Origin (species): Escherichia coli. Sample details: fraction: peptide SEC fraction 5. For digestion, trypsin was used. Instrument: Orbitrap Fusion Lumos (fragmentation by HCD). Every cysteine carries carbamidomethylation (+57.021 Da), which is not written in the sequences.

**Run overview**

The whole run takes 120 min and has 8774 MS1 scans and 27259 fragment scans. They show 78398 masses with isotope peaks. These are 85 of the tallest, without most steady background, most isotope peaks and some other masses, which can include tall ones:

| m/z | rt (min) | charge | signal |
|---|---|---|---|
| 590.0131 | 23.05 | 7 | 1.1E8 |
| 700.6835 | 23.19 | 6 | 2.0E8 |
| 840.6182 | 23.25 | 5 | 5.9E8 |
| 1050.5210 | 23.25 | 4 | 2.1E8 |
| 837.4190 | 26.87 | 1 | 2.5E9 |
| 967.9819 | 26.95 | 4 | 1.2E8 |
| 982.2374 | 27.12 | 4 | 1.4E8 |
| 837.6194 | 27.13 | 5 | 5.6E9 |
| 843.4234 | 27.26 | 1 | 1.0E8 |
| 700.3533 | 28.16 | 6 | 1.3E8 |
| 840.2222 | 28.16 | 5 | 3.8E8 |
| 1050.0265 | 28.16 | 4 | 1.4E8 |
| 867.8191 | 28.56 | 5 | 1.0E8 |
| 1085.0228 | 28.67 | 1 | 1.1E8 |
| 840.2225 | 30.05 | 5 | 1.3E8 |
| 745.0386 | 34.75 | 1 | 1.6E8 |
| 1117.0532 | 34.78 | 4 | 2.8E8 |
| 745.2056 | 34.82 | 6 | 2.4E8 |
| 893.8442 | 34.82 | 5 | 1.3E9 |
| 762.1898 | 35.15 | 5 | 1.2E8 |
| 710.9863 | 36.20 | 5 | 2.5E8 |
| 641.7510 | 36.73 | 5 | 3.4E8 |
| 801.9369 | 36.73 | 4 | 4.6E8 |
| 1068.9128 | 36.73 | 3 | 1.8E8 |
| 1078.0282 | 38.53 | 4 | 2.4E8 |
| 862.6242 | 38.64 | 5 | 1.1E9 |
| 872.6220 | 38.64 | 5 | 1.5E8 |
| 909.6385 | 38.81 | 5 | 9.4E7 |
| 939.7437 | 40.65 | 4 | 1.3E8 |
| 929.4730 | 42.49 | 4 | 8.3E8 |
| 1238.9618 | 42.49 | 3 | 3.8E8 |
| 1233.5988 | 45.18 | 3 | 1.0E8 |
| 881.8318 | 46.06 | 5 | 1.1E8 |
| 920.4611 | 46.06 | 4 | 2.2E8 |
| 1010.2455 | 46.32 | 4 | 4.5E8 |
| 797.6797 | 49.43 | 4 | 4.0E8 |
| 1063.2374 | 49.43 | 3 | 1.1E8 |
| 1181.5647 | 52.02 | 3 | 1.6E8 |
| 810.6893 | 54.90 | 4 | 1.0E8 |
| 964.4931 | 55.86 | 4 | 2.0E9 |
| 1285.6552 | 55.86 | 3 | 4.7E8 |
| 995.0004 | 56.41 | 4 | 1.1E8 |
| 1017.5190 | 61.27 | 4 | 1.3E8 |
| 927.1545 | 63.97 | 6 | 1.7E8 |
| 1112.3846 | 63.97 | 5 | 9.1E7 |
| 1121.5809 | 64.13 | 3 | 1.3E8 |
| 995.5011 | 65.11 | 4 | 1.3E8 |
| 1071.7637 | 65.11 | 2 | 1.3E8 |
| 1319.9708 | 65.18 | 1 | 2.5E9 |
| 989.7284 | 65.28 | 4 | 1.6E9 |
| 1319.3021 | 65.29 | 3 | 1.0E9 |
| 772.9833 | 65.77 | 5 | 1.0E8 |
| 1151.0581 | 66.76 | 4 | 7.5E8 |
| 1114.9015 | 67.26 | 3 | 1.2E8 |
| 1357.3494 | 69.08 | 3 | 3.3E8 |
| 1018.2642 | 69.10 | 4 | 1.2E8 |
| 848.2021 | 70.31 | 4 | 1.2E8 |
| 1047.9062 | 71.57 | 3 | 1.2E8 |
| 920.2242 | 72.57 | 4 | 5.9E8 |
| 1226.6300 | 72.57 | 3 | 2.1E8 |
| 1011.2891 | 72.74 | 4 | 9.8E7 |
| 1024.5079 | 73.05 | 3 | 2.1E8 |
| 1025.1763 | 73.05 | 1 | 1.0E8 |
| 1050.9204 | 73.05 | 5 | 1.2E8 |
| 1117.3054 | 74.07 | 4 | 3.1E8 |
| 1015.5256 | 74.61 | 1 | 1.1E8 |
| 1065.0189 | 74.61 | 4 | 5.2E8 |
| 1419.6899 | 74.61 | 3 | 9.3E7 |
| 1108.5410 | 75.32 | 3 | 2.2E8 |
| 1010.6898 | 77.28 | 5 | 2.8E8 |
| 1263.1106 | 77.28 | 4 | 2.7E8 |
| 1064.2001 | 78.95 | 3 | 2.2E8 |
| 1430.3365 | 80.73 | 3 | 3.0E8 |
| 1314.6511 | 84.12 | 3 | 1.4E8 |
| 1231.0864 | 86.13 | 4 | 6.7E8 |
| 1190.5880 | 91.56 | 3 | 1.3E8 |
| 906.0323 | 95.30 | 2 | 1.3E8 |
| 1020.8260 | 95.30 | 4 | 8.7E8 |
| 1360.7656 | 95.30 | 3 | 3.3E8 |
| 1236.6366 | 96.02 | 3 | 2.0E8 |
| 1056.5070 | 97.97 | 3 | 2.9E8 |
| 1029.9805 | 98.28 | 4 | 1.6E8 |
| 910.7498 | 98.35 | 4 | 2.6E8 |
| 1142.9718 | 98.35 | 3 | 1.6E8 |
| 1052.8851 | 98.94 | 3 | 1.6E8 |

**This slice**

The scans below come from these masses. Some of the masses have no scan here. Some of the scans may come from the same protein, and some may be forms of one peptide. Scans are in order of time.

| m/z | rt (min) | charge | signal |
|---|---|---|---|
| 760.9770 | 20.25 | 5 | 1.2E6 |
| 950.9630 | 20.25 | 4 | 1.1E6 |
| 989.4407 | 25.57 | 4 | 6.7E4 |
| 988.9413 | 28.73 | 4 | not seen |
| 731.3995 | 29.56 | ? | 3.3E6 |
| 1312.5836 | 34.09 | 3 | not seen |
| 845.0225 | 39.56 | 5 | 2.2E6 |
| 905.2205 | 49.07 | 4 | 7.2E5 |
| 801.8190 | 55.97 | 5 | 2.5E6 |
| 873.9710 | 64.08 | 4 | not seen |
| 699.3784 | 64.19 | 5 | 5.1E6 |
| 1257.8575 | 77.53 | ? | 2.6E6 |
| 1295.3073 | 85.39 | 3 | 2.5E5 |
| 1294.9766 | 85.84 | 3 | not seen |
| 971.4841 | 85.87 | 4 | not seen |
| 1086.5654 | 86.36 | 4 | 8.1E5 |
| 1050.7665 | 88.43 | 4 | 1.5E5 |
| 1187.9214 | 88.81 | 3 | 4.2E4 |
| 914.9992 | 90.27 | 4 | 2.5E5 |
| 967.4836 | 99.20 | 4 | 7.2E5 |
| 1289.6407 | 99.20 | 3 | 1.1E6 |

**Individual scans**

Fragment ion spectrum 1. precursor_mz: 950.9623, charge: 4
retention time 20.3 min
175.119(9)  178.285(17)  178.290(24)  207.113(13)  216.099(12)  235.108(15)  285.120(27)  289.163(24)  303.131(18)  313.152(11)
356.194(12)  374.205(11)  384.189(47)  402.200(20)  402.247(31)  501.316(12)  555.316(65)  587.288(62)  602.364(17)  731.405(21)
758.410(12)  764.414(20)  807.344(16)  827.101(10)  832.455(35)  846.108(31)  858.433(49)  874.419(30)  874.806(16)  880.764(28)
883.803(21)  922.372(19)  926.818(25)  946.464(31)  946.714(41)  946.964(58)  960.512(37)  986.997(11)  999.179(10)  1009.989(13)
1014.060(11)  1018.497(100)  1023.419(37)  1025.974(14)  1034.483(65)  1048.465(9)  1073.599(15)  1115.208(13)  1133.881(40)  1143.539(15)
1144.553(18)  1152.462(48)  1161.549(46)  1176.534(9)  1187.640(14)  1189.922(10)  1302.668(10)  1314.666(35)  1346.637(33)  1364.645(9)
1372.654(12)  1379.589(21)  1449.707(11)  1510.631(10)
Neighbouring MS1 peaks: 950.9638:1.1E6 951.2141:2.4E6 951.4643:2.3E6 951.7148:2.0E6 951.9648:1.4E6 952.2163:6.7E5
Proposed peptides:
* AYVGVDPVKEPIPVRPTAHYTMGGIETDQNCETR | 90%
From: Fumarate reductase flavoprotein subunit (frdA, P00363)
Annotated peaks: 587.288 [b6-H2O], 946.964 [precursor-NH3++++ M+1], 1152.462 [y9], 946.714 [precursor-NH3++++], 1023.419 [y8], 846.108 [b24+++], 946.464 [precursor-H2O++++], 926.818 [b26+++], 883.803 [b25+++], 1379.589 [y12], 764.414 [b21+++], 922.372 [y7], 807.344 [y6], 235.108 [b2], 207.113 [a2], 1014.060 [b19++], 827.101 [b23+++], 1510.631 [y13], 175.119 [y1]

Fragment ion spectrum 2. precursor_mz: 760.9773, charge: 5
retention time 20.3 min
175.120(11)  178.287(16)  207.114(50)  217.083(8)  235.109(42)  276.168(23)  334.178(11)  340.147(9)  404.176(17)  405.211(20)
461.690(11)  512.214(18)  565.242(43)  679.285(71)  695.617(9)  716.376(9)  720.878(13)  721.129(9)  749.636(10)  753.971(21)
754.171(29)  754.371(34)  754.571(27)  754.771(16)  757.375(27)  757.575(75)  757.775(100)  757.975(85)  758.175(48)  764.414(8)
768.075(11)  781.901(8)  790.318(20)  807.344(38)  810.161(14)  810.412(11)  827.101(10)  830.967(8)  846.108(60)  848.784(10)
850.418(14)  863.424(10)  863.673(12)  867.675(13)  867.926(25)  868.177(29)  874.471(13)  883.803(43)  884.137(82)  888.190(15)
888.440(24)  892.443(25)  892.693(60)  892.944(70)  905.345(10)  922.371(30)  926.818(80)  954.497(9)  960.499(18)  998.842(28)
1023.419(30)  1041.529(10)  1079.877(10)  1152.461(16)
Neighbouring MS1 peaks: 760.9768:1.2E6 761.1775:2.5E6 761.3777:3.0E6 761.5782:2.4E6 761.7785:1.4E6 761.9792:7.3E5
The same neutral mass as scan 1, in a different charge state and at about the same time. Shared peaks include that scan's b24+++, b25+++, b26+++, y1, y6, y7, y8 and y9.
Proposed peptides:
* AYVGVDPVKEPIPVRPTAHYTMGGIETDQNCETR | 90%
From: Fumarate reductase flavoprotein subunit (frdA, P00363)
Annotated peaks: 757.775 [precursor-NH3^5 M+1], 757.975 [precursor-NH3^5 M+2], 884.137 [b25+++ M+1], 926.818 [b26+++], 757.575 [precursor-NH3^5], 679.285 [y5], 846.108 [b24+++], 207.114 [a2], 758.175 [precursor-NH3^5 M+3], 565.242 [y4], 883.803 [b25+++], 235.109 [b2], 807.344 [y6], 1023.419 [y8], 922.371 [y7], 998.842 [b28+++], 757.375 [precursor-H2O^5], 276.168 [y2], 405.211 [y3], 790.318 [y6-NH3], 512.214 [y8++], 960.499 [b27+++], 404.176 [y6++], 1152.461 [y9], 461.690 [y7++], 175.120 [y1], 334.178 [b3], 905.345 [y7-NH3], 827.101 [b23+++], 1041.529 [b29+++], 340.147 [y5++], 217.083 [internal-TD], 764.414 [b21+++]

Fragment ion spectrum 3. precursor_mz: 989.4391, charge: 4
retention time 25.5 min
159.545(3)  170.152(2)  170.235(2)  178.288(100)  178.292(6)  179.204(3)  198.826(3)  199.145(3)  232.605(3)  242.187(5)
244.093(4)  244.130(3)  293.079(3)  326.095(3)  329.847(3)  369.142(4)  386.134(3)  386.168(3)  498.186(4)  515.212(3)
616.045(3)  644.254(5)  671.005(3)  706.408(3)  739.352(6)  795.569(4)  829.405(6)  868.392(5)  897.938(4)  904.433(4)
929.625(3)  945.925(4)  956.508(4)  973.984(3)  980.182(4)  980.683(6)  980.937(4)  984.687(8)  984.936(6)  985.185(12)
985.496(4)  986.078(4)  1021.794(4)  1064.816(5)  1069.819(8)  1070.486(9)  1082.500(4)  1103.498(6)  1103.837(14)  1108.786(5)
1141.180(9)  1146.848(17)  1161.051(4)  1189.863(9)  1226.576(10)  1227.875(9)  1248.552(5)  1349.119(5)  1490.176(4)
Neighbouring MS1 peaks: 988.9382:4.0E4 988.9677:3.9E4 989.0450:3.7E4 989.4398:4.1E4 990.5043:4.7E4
Proposed peptides:
* GDVNEETFNEAYMMHTTTSPHYGIVASTETAAAM[Oxidation]MK as its M+3 isotope | 25%
* GDVNEETFNEAYMMHTTTSPHYGIVASTETAAAMM[Oxidation]K as its M+3 isotope | 25%
* GDVNEETFN[Deamidated]EAYMMHTTTSPHYGIVASTETAAAM[Oxidation]MK as its M+2 isotope | 5%
From: Inducible lysine decarboxylase (cadA, P0A9H4), if the peptide is right
Annotated peaks, assuming the first: 1103.837 [y30+++ M+1], 1226.576 [y12], 1069.819 [y29+++], 739.352 [y7], 1103.498 [y30+++], 644.254 [b6], 868.392 [y8], 1161.051 [y22++], 498.186 [b5-NH3], 369.142 [b4-NH3], 515.212 [b5], 244.130 [a3], 386.168 [b4]

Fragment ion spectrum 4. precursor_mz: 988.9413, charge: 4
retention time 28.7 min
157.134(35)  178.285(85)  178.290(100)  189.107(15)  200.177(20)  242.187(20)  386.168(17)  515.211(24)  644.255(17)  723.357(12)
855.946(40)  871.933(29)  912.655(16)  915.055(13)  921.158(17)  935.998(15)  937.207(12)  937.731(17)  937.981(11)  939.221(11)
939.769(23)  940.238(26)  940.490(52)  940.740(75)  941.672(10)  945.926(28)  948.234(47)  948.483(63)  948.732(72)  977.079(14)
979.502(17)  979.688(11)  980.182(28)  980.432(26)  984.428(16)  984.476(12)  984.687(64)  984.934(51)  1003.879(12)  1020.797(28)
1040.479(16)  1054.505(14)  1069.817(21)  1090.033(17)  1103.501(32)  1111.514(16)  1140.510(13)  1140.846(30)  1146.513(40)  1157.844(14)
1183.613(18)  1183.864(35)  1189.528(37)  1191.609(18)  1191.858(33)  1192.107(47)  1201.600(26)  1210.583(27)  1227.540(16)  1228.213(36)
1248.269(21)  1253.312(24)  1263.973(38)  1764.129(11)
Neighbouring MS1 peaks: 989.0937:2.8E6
Proposed peptides:
* GDVNEETFNEAYM[Oxidation]MHTTTSPHYGIVASTETAAAMMK as its M+1 isotope | 45%
* GDVNEETFNEAYMM[Oxidation]HTTTSPHYGIVASTETAAAMMK as its M+1 isotope | 40%
The doubt is over which residue is modified.
From: Inducible lysine decarboxylase (cadA, P0A9H4)
Annotated peaks, assuming the first: 984.687 [precursor-NH3++++ M+1], 984.934 [precursor-NH3++++ M+2], 1146.513 [y31+++], 1189.528 [y32+++], 1103.501 [y30+++], 1020.797 [y28+++], 1210.583 [y12], 515.211 [b5], 939.769 [y26+++], 1069.817 [y29+++], 644.255 [b6], 386.168 [b4], 984.428 [precursor-NH3++++], 1227.540 [y33+++], 1040.479 [y10], 1111.514 [y11], 723.357 [y7]

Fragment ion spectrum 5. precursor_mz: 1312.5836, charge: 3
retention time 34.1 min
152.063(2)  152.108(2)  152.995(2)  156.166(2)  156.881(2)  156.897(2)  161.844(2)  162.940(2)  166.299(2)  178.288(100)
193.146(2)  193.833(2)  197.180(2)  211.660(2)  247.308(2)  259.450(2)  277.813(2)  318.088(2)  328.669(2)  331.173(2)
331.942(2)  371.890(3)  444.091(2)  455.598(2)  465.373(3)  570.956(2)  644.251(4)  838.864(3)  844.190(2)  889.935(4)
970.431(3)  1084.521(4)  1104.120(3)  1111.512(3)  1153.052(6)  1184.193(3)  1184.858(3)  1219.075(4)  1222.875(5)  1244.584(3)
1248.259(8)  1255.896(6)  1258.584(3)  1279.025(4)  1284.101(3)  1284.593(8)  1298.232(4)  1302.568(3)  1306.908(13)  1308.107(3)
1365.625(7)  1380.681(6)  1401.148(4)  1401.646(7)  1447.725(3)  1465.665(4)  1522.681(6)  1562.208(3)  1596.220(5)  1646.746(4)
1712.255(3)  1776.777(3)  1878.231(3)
Proposed peptides:
* GDVNEETFNEAYMMHTTTSPHYGIVASTETAAAMMK | 90%
From: Inducible lysine decarboxylase (cadA, P0A9H4)
Annotated peaks: 1306.908 [precursor-NH3+++], 1284.593 [y24++ M+1], 1401.646 [y26++ M+1], 1365.625 [y25++], 1380.681 [y14], 1522.681 [y28++], 1153.052 [y22++], 1596.220 [y29++], 1646.746 [y30++], 1465.665 [y27++], 1401.148 [y26++], 1084.521 [y21++], 644.251 [b6], 1111.512 [y11], 1284.101 [y24++]

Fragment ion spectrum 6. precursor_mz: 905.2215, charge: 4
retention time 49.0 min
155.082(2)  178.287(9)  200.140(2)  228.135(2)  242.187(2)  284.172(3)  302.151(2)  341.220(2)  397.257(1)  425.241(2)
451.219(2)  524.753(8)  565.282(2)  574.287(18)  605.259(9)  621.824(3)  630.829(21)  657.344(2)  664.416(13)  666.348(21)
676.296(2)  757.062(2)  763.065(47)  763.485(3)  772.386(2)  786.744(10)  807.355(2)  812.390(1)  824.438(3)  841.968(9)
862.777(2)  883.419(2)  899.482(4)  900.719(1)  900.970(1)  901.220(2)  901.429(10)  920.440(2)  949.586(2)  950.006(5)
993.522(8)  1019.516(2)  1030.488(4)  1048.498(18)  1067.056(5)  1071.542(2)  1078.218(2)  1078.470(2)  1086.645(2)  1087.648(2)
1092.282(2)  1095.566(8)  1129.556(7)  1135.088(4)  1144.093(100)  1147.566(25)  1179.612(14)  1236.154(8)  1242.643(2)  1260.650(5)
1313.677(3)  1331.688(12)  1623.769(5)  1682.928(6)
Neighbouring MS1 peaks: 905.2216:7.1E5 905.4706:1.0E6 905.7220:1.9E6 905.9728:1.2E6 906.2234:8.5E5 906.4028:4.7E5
Proposed peptides:
* QVLTSQDEFVIAPGFSTDPLEEQHSVVPGLLHK | 99%
From: L-lysine 2,3-aminomutase (epmB, P39280)
Annotated peaks: 1144.093 [y21++], 763.065 [y21+++], 1147.566 [b10], 1048.498 [b9], 1179.612 [y22++], 664.416 [y6], 1331.688 [b12], 786.744 [y22+++], 901.429 [b8], 605.259 [internal-PGFSTD], 841.968 [y15++], 1236.154 [y23++], 1095.566 [y20++], 993.522 [y18++], 1129.556 [b10-H2O], 1682.928 [y15], 1067.056 [y19++], 1260.650 [b11], 950.006 [y17++], 1030.488 [b9-H2O], 899.482 [y16++], 1135.088 [y21-H2O++], 763.485 [y7], 284.172 [y2], 1313.677 [b12-H2O], 824.438 [y23+++], 949.586 [y9], 155.082 [internal-PG], 228.135 [b2], 772.386 [b7], 302.151 [internal-PGF], 200.140 [a2], 425.241 [b4-NH3], 883.419 [b8-H2O], 901.220 [precursor-NH3++++ M+1], 1087.648 [y10 M+1], 1086.645 [y10], 1242.643 [b11-H2O], 341.220 [b3], 900.970 [precursor-NH3++++], 397.257 [y3], 900.719 [precursor-H2O++++]

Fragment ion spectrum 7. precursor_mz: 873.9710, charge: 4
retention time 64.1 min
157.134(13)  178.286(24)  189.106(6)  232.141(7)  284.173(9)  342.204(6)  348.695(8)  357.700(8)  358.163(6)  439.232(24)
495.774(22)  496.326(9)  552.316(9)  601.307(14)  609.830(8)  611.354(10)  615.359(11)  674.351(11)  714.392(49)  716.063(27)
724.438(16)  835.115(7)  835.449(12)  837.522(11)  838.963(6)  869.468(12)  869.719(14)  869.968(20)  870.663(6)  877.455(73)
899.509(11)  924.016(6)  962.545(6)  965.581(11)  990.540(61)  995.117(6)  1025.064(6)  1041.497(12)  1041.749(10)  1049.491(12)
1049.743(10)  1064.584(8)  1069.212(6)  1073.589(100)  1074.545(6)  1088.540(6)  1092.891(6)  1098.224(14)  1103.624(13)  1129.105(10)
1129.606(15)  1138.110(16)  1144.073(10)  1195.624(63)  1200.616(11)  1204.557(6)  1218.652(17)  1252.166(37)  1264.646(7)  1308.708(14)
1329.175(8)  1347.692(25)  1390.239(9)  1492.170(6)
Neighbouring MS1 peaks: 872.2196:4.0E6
Proposed peptides:
* RGTGQTLYILDEPTTGLHFADIQQLLDVLHK | 99%
From: UvrABC system protein A (uvrA, Q8X5U9)
Annotated peaks: 1073.589 [y19++], 877.455 [b8], 1195.624 [y21++], 990.540 [b9], 714.392 [b7], 1252.166 [y22++], 716.063 [y19+++], 1347.692 [b12], 439.232 [b8++], 495.774 [b9++], 869.968 [precursor-NH3++++ M+1], 1218.652 [b11], 724.438 [y6], 1138.110 [y20++], 1129.606 [y20-NH3++], 601.307 [b6], 869.719 [precursor-NH3++++], 1308.708 [y23++], 1103.624 [b10], 835.449 [y22+++ M+1], 869.468 [precursor-H2O++++], 1200.616 [b22++], 837.522 [y7], 965.581 [y8], 674.351 [b12++], 611.354 [y5], 1129.105 [y20-H2O++], 1144.073 [b21++], 284.173 [y2], 1390.239 [y24++], 496.326 [y4], 552.316 [b10++], 609.830 [b11++], 1064.584 [y19-H2O++], 348.695 [b7-H2O++], 357.700 [b7++], 1264.646 [b23++], 835.115 [y22+++], 342.204 [internal-ILD], 1025.064 [y18++], 838.963 [y14++], 358.163 [internal-LDE], 962.545 [a9], 924.016 [y16++]

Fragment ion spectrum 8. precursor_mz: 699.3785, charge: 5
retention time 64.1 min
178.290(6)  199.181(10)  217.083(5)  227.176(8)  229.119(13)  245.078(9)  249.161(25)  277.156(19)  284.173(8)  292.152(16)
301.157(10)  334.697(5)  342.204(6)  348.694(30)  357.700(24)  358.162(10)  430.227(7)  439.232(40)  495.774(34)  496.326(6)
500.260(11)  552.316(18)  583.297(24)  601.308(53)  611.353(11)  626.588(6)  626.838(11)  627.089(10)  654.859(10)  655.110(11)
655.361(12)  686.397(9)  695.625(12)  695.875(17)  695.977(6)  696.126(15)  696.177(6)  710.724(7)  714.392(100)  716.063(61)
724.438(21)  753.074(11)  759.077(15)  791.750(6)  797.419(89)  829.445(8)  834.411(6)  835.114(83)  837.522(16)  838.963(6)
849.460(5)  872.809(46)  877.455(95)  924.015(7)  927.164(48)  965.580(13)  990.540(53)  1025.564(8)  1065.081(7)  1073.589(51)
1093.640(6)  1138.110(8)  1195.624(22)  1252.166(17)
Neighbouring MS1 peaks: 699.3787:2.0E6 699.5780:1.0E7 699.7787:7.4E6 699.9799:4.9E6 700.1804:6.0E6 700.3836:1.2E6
Same neutral mass as scan 7, at another charge and at about the same time. Shared peaks include scan 7's y14++, y16++, y19++, y19+++, y20++, y21++, y22++ and y22+++.
Proposed peptides:
* RGTGQTLYILDEPTTGLHFADIQQLLDVLHK | 99%
From: UvrABC system protein A (uvrA, Q8X5U9)
Annotated peaks: 714.392 [b7], 877.455 [b8], 797.419 [y21+++], 835.114 [y22+++], 716.063 [y19+++], 990.540 [b9], 601.308 [b6], 1073.589 [y19++], 927.164 [y24+++], 872.809 [y23+++], 439.232 [b8++], 495.774 [b9++], 348.694 [b7-H2O++], 249.161 [internal-LY-CO], 357.700 [b7++], 583.297 [b6-H2O], 1195.624 [y21++], 724.438 [y6], 277.156 [internal-LY], 552.316 [b10++], 1252.166 [y22++], 292.152 [b6-H2O++], 837.522 [y7], 759.077 [y20+++], 229.119 [internal-LD], 965.580 [y8], 500.260 [b5], 611.353 [y5], 301.157 [b6++], 358.162 [internal-LDE], 199.181 [internal-IL-CO], 245.078 [internal-DE], 686.397 [a7], 284.173 [y2], 227.176 [internal-IL], 1138.110 [y20++], 924.015 [y16++], 430.227 [b8-H2O++], 1065.081 [y19-NH3++], 695.977 [precursor-NH3^5], 838.963 [y14++], 342.204 [internal-ILD], 496.326 [y4], 1093.640 [y9], 696.177 [precursor-NH3^5 M+1], 849.460 [a8], 217.083 [internal-DE-CO]

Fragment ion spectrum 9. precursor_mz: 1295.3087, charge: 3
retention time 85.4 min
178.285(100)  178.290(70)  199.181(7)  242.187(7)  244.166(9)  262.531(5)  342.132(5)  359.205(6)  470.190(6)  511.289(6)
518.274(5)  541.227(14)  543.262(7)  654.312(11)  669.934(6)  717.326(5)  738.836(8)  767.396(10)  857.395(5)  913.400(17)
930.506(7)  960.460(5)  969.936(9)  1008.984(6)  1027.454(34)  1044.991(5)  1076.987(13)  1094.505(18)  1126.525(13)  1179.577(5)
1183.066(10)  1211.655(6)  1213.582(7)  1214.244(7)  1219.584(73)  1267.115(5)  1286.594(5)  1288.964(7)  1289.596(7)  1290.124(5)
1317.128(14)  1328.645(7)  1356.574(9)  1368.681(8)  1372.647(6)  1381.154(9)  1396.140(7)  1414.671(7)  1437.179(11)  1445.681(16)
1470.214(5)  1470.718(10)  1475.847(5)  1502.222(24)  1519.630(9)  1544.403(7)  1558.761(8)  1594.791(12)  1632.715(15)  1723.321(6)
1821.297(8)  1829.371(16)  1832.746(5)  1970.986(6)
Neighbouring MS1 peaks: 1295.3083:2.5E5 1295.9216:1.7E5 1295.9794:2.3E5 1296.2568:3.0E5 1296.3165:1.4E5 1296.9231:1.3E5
Proposed peptides:
* LIPDEQAIIEQTLCELVDEM[Oxidation]SCHLVLTTGGTGPAR as its M+1 isotope | 55%
From: Molybdopterin adenylyltransferase (mog, P0AF04), if the peptide is right
Annotated peaks: 1219.584 [y33+++], 1502.222 [y27++], 1445.681 [y26++], 1317.128 [y24++], 1470.718 [y27-CH4SO++ M+1], 767.396 [b7], 1381.154 [y25++], 1558.761 [y28++], 199.181 [a2], 930.506 [y10], 1288.964 [precursor-H2O+++], 1008.984 [y19++], 1372.647 [y25-NH3++], 1470.214 [y27-CH4SO++]

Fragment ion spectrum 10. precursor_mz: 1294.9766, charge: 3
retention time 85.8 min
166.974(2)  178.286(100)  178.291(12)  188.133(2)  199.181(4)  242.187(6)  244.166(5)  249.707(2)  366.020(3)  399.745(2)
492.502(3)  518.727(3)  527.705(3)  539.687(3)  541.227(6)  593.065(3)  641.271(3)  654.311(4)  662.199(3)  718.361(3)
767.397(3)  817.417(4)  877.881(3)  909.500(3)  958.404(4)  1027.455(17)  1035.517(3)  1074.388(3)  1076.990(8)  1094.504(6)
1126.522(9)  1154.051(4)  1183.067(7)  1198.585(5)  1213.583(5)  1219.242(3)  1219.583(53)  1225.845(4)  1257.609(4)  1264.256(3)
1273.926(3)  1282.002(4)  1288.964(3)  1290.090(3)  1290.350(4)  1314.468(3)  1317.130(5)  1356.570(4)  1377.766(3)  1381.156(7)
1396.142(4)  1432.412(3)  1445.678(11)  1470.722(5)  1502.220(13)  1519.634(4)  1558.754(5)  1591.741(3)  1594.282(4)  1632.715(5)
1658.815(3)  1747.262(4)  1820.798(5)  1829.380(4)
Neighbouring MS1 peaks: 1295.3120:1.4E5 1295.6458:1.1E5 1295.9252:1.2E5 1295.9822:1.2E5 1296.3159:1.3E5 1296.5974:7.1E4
Proposed peptides:
* LIPDEQAIIEQTLCELVDEM[Oxidation]SCHLVLTTGGTGPAR | 60%
From: Molybdopterin adenylyltransferase (mog, P0AF04), if the peptide is right
Annotated peaks: 1219.583 [y33+++], 1502.220 [y27++], 1445.678 [y26++], 1381.156 [y25++], 1317.130 [y24++], 1558.754 [y28++], 1594.282 [y29++], 817.417 [y9], 199.181 [a2], 767.397 [b7], 1288.964 [precursor-H2O+++]

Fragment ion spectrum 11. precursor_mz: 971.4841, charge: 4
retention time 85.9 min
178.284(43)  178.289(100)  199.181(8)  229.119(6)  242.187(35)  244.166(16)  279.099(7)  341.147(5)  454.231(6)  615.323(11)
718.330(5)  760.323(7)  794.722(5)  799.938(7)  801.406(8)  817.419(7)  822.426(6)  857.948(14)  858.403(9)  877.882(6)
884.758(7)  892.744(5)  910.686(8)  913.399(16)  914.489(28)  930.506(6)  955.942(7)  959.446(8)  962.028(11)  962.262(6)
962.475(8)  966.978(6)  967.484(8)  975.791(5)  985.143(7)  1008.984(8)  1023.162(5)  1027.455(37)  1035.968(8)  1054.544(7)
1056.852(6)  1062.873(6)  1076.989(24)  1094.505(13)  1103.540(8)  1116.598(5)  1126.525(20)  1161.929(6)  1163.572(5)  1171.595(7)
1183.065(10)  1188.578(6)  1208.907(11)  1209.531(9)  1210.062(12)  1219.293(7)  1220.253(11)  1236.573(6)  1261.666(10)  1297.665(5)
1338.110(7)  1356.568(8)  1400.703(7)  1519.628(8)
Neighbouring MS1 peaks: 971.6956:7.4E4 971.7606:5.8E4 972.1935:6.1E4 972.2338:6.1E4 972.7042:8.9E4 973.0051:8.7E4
Proposed peptides:
* LIPDEQAIIEQTLCELVDEM[Oxidation]SCHLVLTTGGTGPAR | 60%
From: Molybdopterin adenylyltransferase (mog, P0AF04), if the peptide is right
Annotated peaks: 1210.062 [y22++], 615.323 [y7], 959.446 [y18++], 1008.984 [y19++], 199.181 [a2], 817.419 [y9], 930.506 [y10], 966.978 [precursor-H2O++++]

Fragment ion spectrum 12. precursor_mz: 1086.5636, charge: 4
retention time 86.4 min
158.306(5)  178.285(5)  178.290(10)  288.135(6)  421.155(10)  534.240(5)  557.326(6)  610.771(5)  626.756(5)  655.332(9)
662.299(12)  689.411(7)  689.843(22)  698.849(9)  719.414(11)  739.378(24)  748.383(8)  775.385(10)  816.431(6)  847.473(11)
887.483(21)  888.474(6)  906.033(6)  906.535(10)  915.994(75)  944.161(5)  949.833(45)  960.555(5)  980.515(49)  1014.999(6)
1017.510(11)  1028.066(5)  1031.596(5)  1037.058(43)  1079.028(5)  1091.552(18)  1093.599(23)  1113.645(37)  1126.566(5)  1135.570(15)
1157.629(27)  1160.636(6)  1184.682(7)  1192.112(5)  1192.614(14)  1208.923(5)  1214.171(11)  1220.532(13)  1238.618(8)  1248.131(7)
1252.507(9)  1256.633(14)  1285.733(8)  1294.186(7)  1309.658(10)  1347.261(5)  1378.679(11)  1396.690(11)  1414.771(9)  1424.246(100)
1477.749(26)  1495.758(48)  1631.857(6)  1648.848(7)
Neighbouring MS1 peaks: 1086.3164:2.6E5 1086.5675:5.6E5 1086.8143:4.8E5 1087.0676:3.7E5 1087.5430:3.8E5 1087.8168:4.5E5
Proposed peptides:
* DAEGNVVVHGIFASVPYCIQLLEGPYVETAPEVVAAFRPK as its M+1 isotope | 90%
From: Molybdopterin adenylyltransferase (mog, P0AF04)
Annotated peaks: 1424.246 [y25++], 915.994 [y17++], 980.515 [y18++], 1495.758 [b15], 949.833 [y25+++], 1037.058 [y19++], 1113.645 [y10], 1157.629 [y21++], 1477.749 [b15-H2O], 739.378 [b15-H2O++], 1093.599 [y20++], 689.843 [b14-H2O++], 887.483 [y16++], 1091.552 [b11], 1135.570 [b21++], 1256.633 [b23++], 1192.614 [b22++ M+1], 662.299 [internal-PYCIQ], 1378.679 [b14-H2O], 1396.690 [b14], 1214.171 [y22++], 421.155 [internal-PYC], 1309.658 [b13], 775.385 [internal-PYCIQL], 1414.771 [y13], 698.849 [b14++], 655.332 [b13++], 1238.618 [b12], 1285.733 [y12], 748.383 [b15++], 1294.186 [y23++], 1248.131 [b23-NH3++], 689.411 [y6], 1184.682 [y11], 1014.999 [b19++], 557.326 [y10++], 1192.112 [b22++], 1079.028 [b20++], 534.240 [internal-PYCI], 1126.566 [b21-H2O++]

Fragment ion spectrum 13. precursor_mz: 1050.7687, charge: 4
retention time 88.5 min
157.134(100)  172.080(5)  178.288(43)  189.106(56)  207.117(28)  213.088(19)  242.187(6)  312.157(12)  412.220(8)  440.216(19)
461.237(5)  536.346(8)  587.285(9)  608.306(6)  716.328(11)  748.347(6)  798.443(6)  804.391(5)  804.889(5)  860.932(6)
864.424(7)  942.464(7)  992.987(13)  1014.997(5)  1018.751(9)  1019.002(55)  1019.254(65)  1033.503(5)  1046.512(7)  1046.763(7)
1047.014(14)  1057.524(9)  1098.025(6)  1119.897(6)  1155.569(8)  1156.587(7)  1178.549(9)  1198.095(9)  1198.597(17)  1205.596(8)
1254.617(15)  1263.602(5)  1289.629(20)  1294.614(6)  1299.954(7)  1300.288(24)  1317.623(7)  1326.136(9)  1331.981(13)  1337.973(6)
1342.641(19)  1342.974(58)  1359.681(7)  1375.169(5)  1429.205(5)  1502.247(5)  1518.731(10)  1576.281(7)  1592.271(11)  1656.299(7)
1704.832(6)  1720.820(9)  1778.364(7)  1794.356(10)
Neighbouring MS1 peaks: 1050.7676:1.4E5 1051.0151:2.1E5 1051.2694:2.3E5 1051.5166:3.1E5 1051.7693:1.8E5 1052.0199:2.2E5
Proposed peptides: unassigned

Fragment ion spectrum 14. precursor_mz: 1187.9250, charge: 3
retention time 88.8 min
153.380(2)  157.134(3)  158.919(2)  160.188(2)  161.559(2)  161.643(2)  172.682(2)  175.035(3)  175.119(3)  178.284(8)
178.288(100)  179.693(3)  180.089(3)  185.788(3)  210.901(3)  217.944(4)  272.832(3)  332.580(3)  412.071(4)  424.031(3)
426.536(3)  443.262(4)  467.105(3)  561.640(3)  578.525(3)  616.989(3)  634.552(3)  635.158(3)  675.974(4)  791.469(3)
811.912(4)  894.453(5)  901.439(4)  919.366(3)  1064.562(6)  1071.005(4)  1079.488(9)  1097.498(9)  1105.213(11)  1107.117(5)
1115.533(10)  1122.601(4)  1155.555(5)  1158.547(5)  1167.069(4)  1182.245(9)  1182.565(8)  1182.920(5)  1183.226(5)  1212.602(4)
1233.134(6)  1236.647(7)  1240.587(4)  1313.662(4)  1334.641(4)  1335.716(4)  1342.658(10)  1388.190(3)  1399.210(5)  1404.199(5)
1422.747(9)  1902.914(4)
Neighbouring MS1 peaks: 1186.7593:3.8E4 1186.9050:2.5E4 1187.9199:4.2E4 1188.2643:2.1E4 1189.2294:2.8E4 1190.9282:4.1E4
Proposed peptides:
* EHCDELISIPMAGSVSSLNVSVATGICLFEAVR | 60%
From: 23S rRNA (guanosine-2'-O-)-methyltransferase RlmB (rlmB, P63179), if the peptide is right
Annotated peaks: 1097.498 [b9], 1182.245 [precursor-NH3+++], 1079.488 [b9-H2O], 1422.747 [y13], 1236.647 [y11], 1233.134 [y24++], 1064.562 [y9], 894.453 [y7], 1335.716 [y12], 1240.587 [b24-H2O++], 175.119 [y1]

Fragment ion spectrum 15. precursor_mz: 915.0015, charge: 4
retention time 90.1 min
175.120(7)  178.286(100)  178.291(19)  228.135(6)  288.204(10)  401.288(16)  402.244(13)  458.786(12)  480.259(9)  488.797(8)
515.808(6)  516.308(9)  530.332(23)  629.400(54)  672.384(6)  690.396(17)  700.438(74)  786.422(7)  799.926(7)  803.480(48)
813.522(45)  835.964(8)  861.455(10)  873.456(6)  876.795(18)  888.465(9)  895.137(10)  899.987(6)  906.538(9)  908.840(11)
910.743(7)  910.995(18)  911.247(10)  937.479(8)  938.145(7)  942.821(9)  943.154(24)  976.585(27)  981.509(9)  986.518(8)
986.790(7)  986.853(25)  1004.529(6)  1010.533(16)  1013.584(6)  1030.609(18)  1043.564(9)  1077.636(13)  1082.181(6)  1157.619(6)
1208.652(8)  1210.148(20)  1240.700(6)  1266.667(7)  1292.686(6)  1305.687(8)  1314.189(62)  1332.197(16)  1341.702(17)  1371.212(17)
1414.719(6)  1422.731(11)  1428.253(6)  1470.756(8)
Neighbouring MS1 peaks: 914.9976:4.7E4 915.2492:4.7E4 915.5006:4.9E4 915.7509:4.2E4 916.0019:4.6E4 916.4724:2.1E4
Proposed peptides:
* QHITPILINPDTDLVQFLKDDYTYLAVEIIR | 99%
From: Polyphosphate kinase (ppk, P0A7B2)
Annotated peaks: 700.438 [y6], 1314.189 [y22++], 629.400 [y5], 803.480 [b7], 813.522 [y7], 976.585 [y8], 986.853 [b25+++ M+1], 530.332 [y4], 910.995 [precursor-NH3++++ M+1], 1030.609 [b9], 690.396 [b6], 1371.212 [y23++], 401.288 [y3], 1332.197 [b23-H2O++], 1077.636 [y9], 402.244 [b7++], 458.786 [b8++], 1422.731 [b24++], 911.247 [precursor-NH3++++ M+2], 288.204 [y2], 480.259 [b4], 1043.564 [y17++], 488.797 [y8++], 986.518 [b25+++], 835.964 [b15++], 1470.756 [y12], 1305.687 [y22-NH3++], 799.926 [y13++], 910.743 [precursor-NH3++++], 175.120 [y1], 786.422 [b14++], 672.384 [b6-H2O], 1240.700 [y10], 228.135 [internal-IN], 899.987 [b16++], 515.808 [b9++], 1157.619 [y19++], 1013.584 [b9-NH3]

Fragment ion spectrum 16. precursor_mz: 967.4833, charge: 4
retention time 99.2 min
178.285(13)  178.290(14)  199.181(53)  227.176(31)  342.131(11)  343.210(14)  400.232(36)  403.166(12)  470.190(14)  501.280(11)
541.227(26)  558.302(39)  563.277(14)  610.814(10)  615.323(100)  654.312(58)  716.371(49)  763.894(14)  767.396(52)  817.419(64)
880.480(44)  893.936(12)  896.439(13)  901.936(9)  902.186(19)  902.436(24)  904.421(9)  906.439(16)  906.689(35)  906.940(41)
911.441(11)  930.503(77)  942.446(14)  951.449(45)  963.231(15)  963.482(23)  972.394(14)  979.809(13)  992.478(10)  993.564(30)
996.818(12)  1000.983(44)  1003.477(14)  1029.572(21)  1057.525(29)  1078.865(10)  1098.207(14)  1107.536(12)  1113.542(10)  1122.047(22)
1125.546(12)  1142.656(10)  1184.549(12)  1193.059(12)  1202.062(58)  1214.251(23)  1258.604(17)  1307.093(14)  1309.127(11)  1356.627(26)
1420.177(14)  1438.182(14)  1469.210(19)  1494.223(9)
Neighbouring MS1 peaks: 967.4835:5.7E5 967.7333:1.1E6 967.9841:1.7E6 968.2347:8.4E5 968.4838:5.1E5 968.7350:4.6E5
Proposed peptides:
* LIPDEQAIIEQTLCELVDEMSCHLVLTTGGTGPAR | 99%
From: Molybdopterin adenylyltransferase (mog, P0AF04)
Annotated peaks: 615.323 [y7], 930.503 [y10], 817.419 [y9], 654.312 [internal-PDEQAI], 1202.062 [y22++], 199.181 [a2], 767.396 [b7], 716.371 [y8], 951.449 [y18++], 1000.983 [y19++], 880.480 [b8], 558.302 [y6], 400.232 [y4], 227.176 [b2], 993.564 [b9], 1057.525 [y20++], 541.227 [internal-PDEQA], 963.482 [precursor-NH3++++ M+1], 1214.251 [y33+++], 1122.047 [y21++], 1029.572 [y11], 1469.210 [b25++], 1258.604 [y23++], 963.231 [precursor-NH3++++], 942.446 [y18-H2O++], 343.210 [y3], 470.190 [internal-PDEQ], 763.894 [y15++], 893.936 [y17++], 1193.059 [y22-H2O++], 403.166 [internal-LCE], 501.280 [y5], 342.131 [internal-PDE], 1309.127 [y24++], 1113.542 [y21-NH3++], 1142.656 [y12], 992.478 [y19-NH3++], 1494.223 [y27++]

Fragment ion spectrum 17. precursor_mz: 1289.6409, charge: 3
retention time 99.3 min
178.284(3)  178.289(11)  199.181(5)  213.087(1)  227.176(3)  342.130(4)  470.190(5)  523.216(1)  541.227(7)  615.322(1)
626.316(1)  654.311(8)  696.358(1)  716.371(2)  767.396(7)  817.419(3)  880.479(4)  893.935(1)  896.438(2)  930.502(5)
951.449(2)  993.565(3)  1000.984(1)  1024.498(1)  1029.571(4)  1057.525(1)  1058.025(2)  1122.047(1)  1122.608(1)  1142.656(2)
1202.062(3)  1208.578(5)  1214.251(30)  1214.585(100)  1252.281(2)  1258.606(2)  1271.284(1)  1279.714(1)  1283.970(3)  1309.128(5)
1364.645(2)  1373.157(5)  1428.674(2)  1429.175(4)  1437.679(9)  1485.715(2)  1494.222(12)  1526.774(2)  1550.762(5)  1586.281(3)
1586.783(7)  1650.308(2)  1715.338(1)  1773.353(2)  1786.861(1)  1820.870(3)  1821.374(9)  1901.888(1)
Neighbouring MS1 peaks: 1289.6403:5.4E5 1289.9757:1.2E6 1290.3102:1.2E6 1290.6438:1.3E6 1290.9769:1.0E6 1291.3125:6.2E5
Same neutral mass as scan 16, in a different charge state and at about the same time. Shared peaks include that scan's y19++, y20++, y21++, y22++, y23++, y24++, y27++ and y33+++.
Proposed peptides:
* LIPDEQAIIEQTLCELVDEMSCHLVLTTGGTGPAR | 99%
From: Molybdopterin adenylyltransferase (mog, P0AF04)
Annotated peaks: 1214.585 [y33+++ M+1], 1214.251 [y33+++], 1494.222 [y27++], 1437.679 [y26++], 1821.374 [y33++ M+1], 654.311 [internal-PDEQAI], 1586.783 [y29++ M+1], 767.396 [b7], 541.227 [internal-PDEQA], 1550.762 [y28++], 930.502 [y10], 470.190 [internal-PDEQ], 199.181 [a2], 1309.128 [y24++], 1373.157 [y25++], 880.479 [b8], 342.130 [internal-PDE], 1429.175 [y26-NH3++], 1029.571 [y11], 1202.062 [y22++], 817.419 [y9], 1820.870 [y33++], 1586.281 [y29++], 227.176 [b2], 1283.970 [precursor-NH3+++], 993.565 [b9], 716.371 [y8], 951.449 [y18++], 1058.025 [y20++ M+1], 1258.606 [y23++], 1485.715 [y27-NH3++], 1142.656 [y12], 1428.674 [y26-H2O++], 1650.308 [y30++], 1526.774 [y15], 1364.645 [y25-NH3++], 1122.047 [y21++], 1000.984 [y19++], 1122.608 [b10], 1786.861 [y17], 1279.714 [y13], 893.935 [y17++], 1057.525 [y20++], 615.322 [y7], 1901.888 [y18], 696.358 [b6]

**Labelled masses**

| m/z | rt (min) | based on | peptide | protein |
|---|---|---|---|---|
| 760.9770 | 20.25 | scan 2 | AYVGVDPVKEPIPVRPTAHYTMGGIETDQNCETR | frdA |
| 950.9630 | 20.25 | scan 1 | AYVGVDPVKEPIPVRPTAHYTMGGIETDQNCETR | frdA |
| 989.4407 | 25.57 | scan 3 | GDVNEETFNEAYMMHTTTSPHYGIVASTETAAAM[Oxidation]MK as its M+3 isotope (only a guess) | cadA, if the peptide is right |
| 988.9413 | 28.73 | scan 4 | GDVNEETFNEAYM[Oxidation]MHTTTSPHYGIVASTETAAAMMK as its M+1 isotope (site uncertain) | cadA |
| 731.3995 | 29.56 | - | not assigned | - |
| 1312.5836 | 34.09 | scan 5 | GDVNEETFNEAYMMHTTTSPHYGIVASTETAAAMMK | cadA |
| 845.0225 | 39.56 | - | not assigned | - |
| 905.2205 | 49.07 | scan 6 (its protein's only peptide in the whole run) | QVLTSQDEFVIAPGFSTDPLEEQHSVVPGLLHK | epmB (rests on one peptide) |
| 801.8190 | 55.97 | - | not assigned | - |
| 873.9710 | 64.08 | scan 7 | RGTGQTLYILDEPTTGLHFADIQQLLDVLHK | uvrA |
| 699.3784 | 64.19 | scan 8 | RGTGQTLYILDEPTTGLHFADIQQLLDVLHK | uvrA |
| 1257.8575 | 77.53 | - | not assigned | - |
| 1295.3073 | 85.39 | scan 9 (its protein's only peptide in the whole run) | LIPDEQAIIEQTLCELVDEM[Oxidation]SCHLVLTTGGTGPAR as its M+1 isotope (uncertain) | mog, if the peptide is right (rests on one peptide) |
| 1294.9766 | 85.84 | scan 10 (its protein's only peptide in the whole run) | LIPDEQAIIEQTLCELVDEM[Oxidation]SCHLVLTTGGTGPAR (uncertain) | mog, if the peptide is right (rests on one peptide) |
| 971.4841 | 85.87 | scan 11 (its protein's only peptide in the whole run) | LIPDEQAIIEQTLCELVDEM[Oxidation]SCHLVLTTGGTGPAR (uncertain) | mog, if the peptide is right (rests on one peptide) |
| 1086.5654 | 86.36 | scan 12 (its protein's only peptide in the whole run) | DAEGNVVVHGIFASVPYCIQLLEGPYVETAPEVVAAFRPK as its M+1 isotope | mog (rests on one peptide) |
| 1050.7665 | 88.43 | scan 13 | not assigned | - |
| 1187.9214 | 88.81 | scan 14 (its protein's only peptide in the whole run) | EHCDELISIPMAGSVSSLNVSVATGICLFEAVR (uncertain) | rlmB, if the peptide is right (rests on one peptide) |
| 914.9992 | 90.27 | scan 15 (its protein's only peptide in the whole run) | QHITPILINPDTDLVQFLKDDYTYLAVEIIR | ppk (rests on one peptide) |
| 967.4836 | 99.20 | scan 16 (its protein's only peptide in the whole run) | LIPDEQAIIEQTLCELVDEMSCHLVLTTGGTGPAR | mog (rests on one peptide) |
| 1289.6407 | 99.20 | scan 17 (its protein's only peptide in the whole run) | LIPDEQAIIEQTLCELVDEMSCHLVLTTGGTGPAR | mog (rests on one peptide) |

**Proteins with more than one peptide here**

- Scans 12, 16 and 17: 2 peptides of Molybdopterin adenylyltransferase (mog, P0AF04). These scans cover residues 46-80 and 148-187 of its 195 residues. Scans 9, 10 and 11 may belong here too.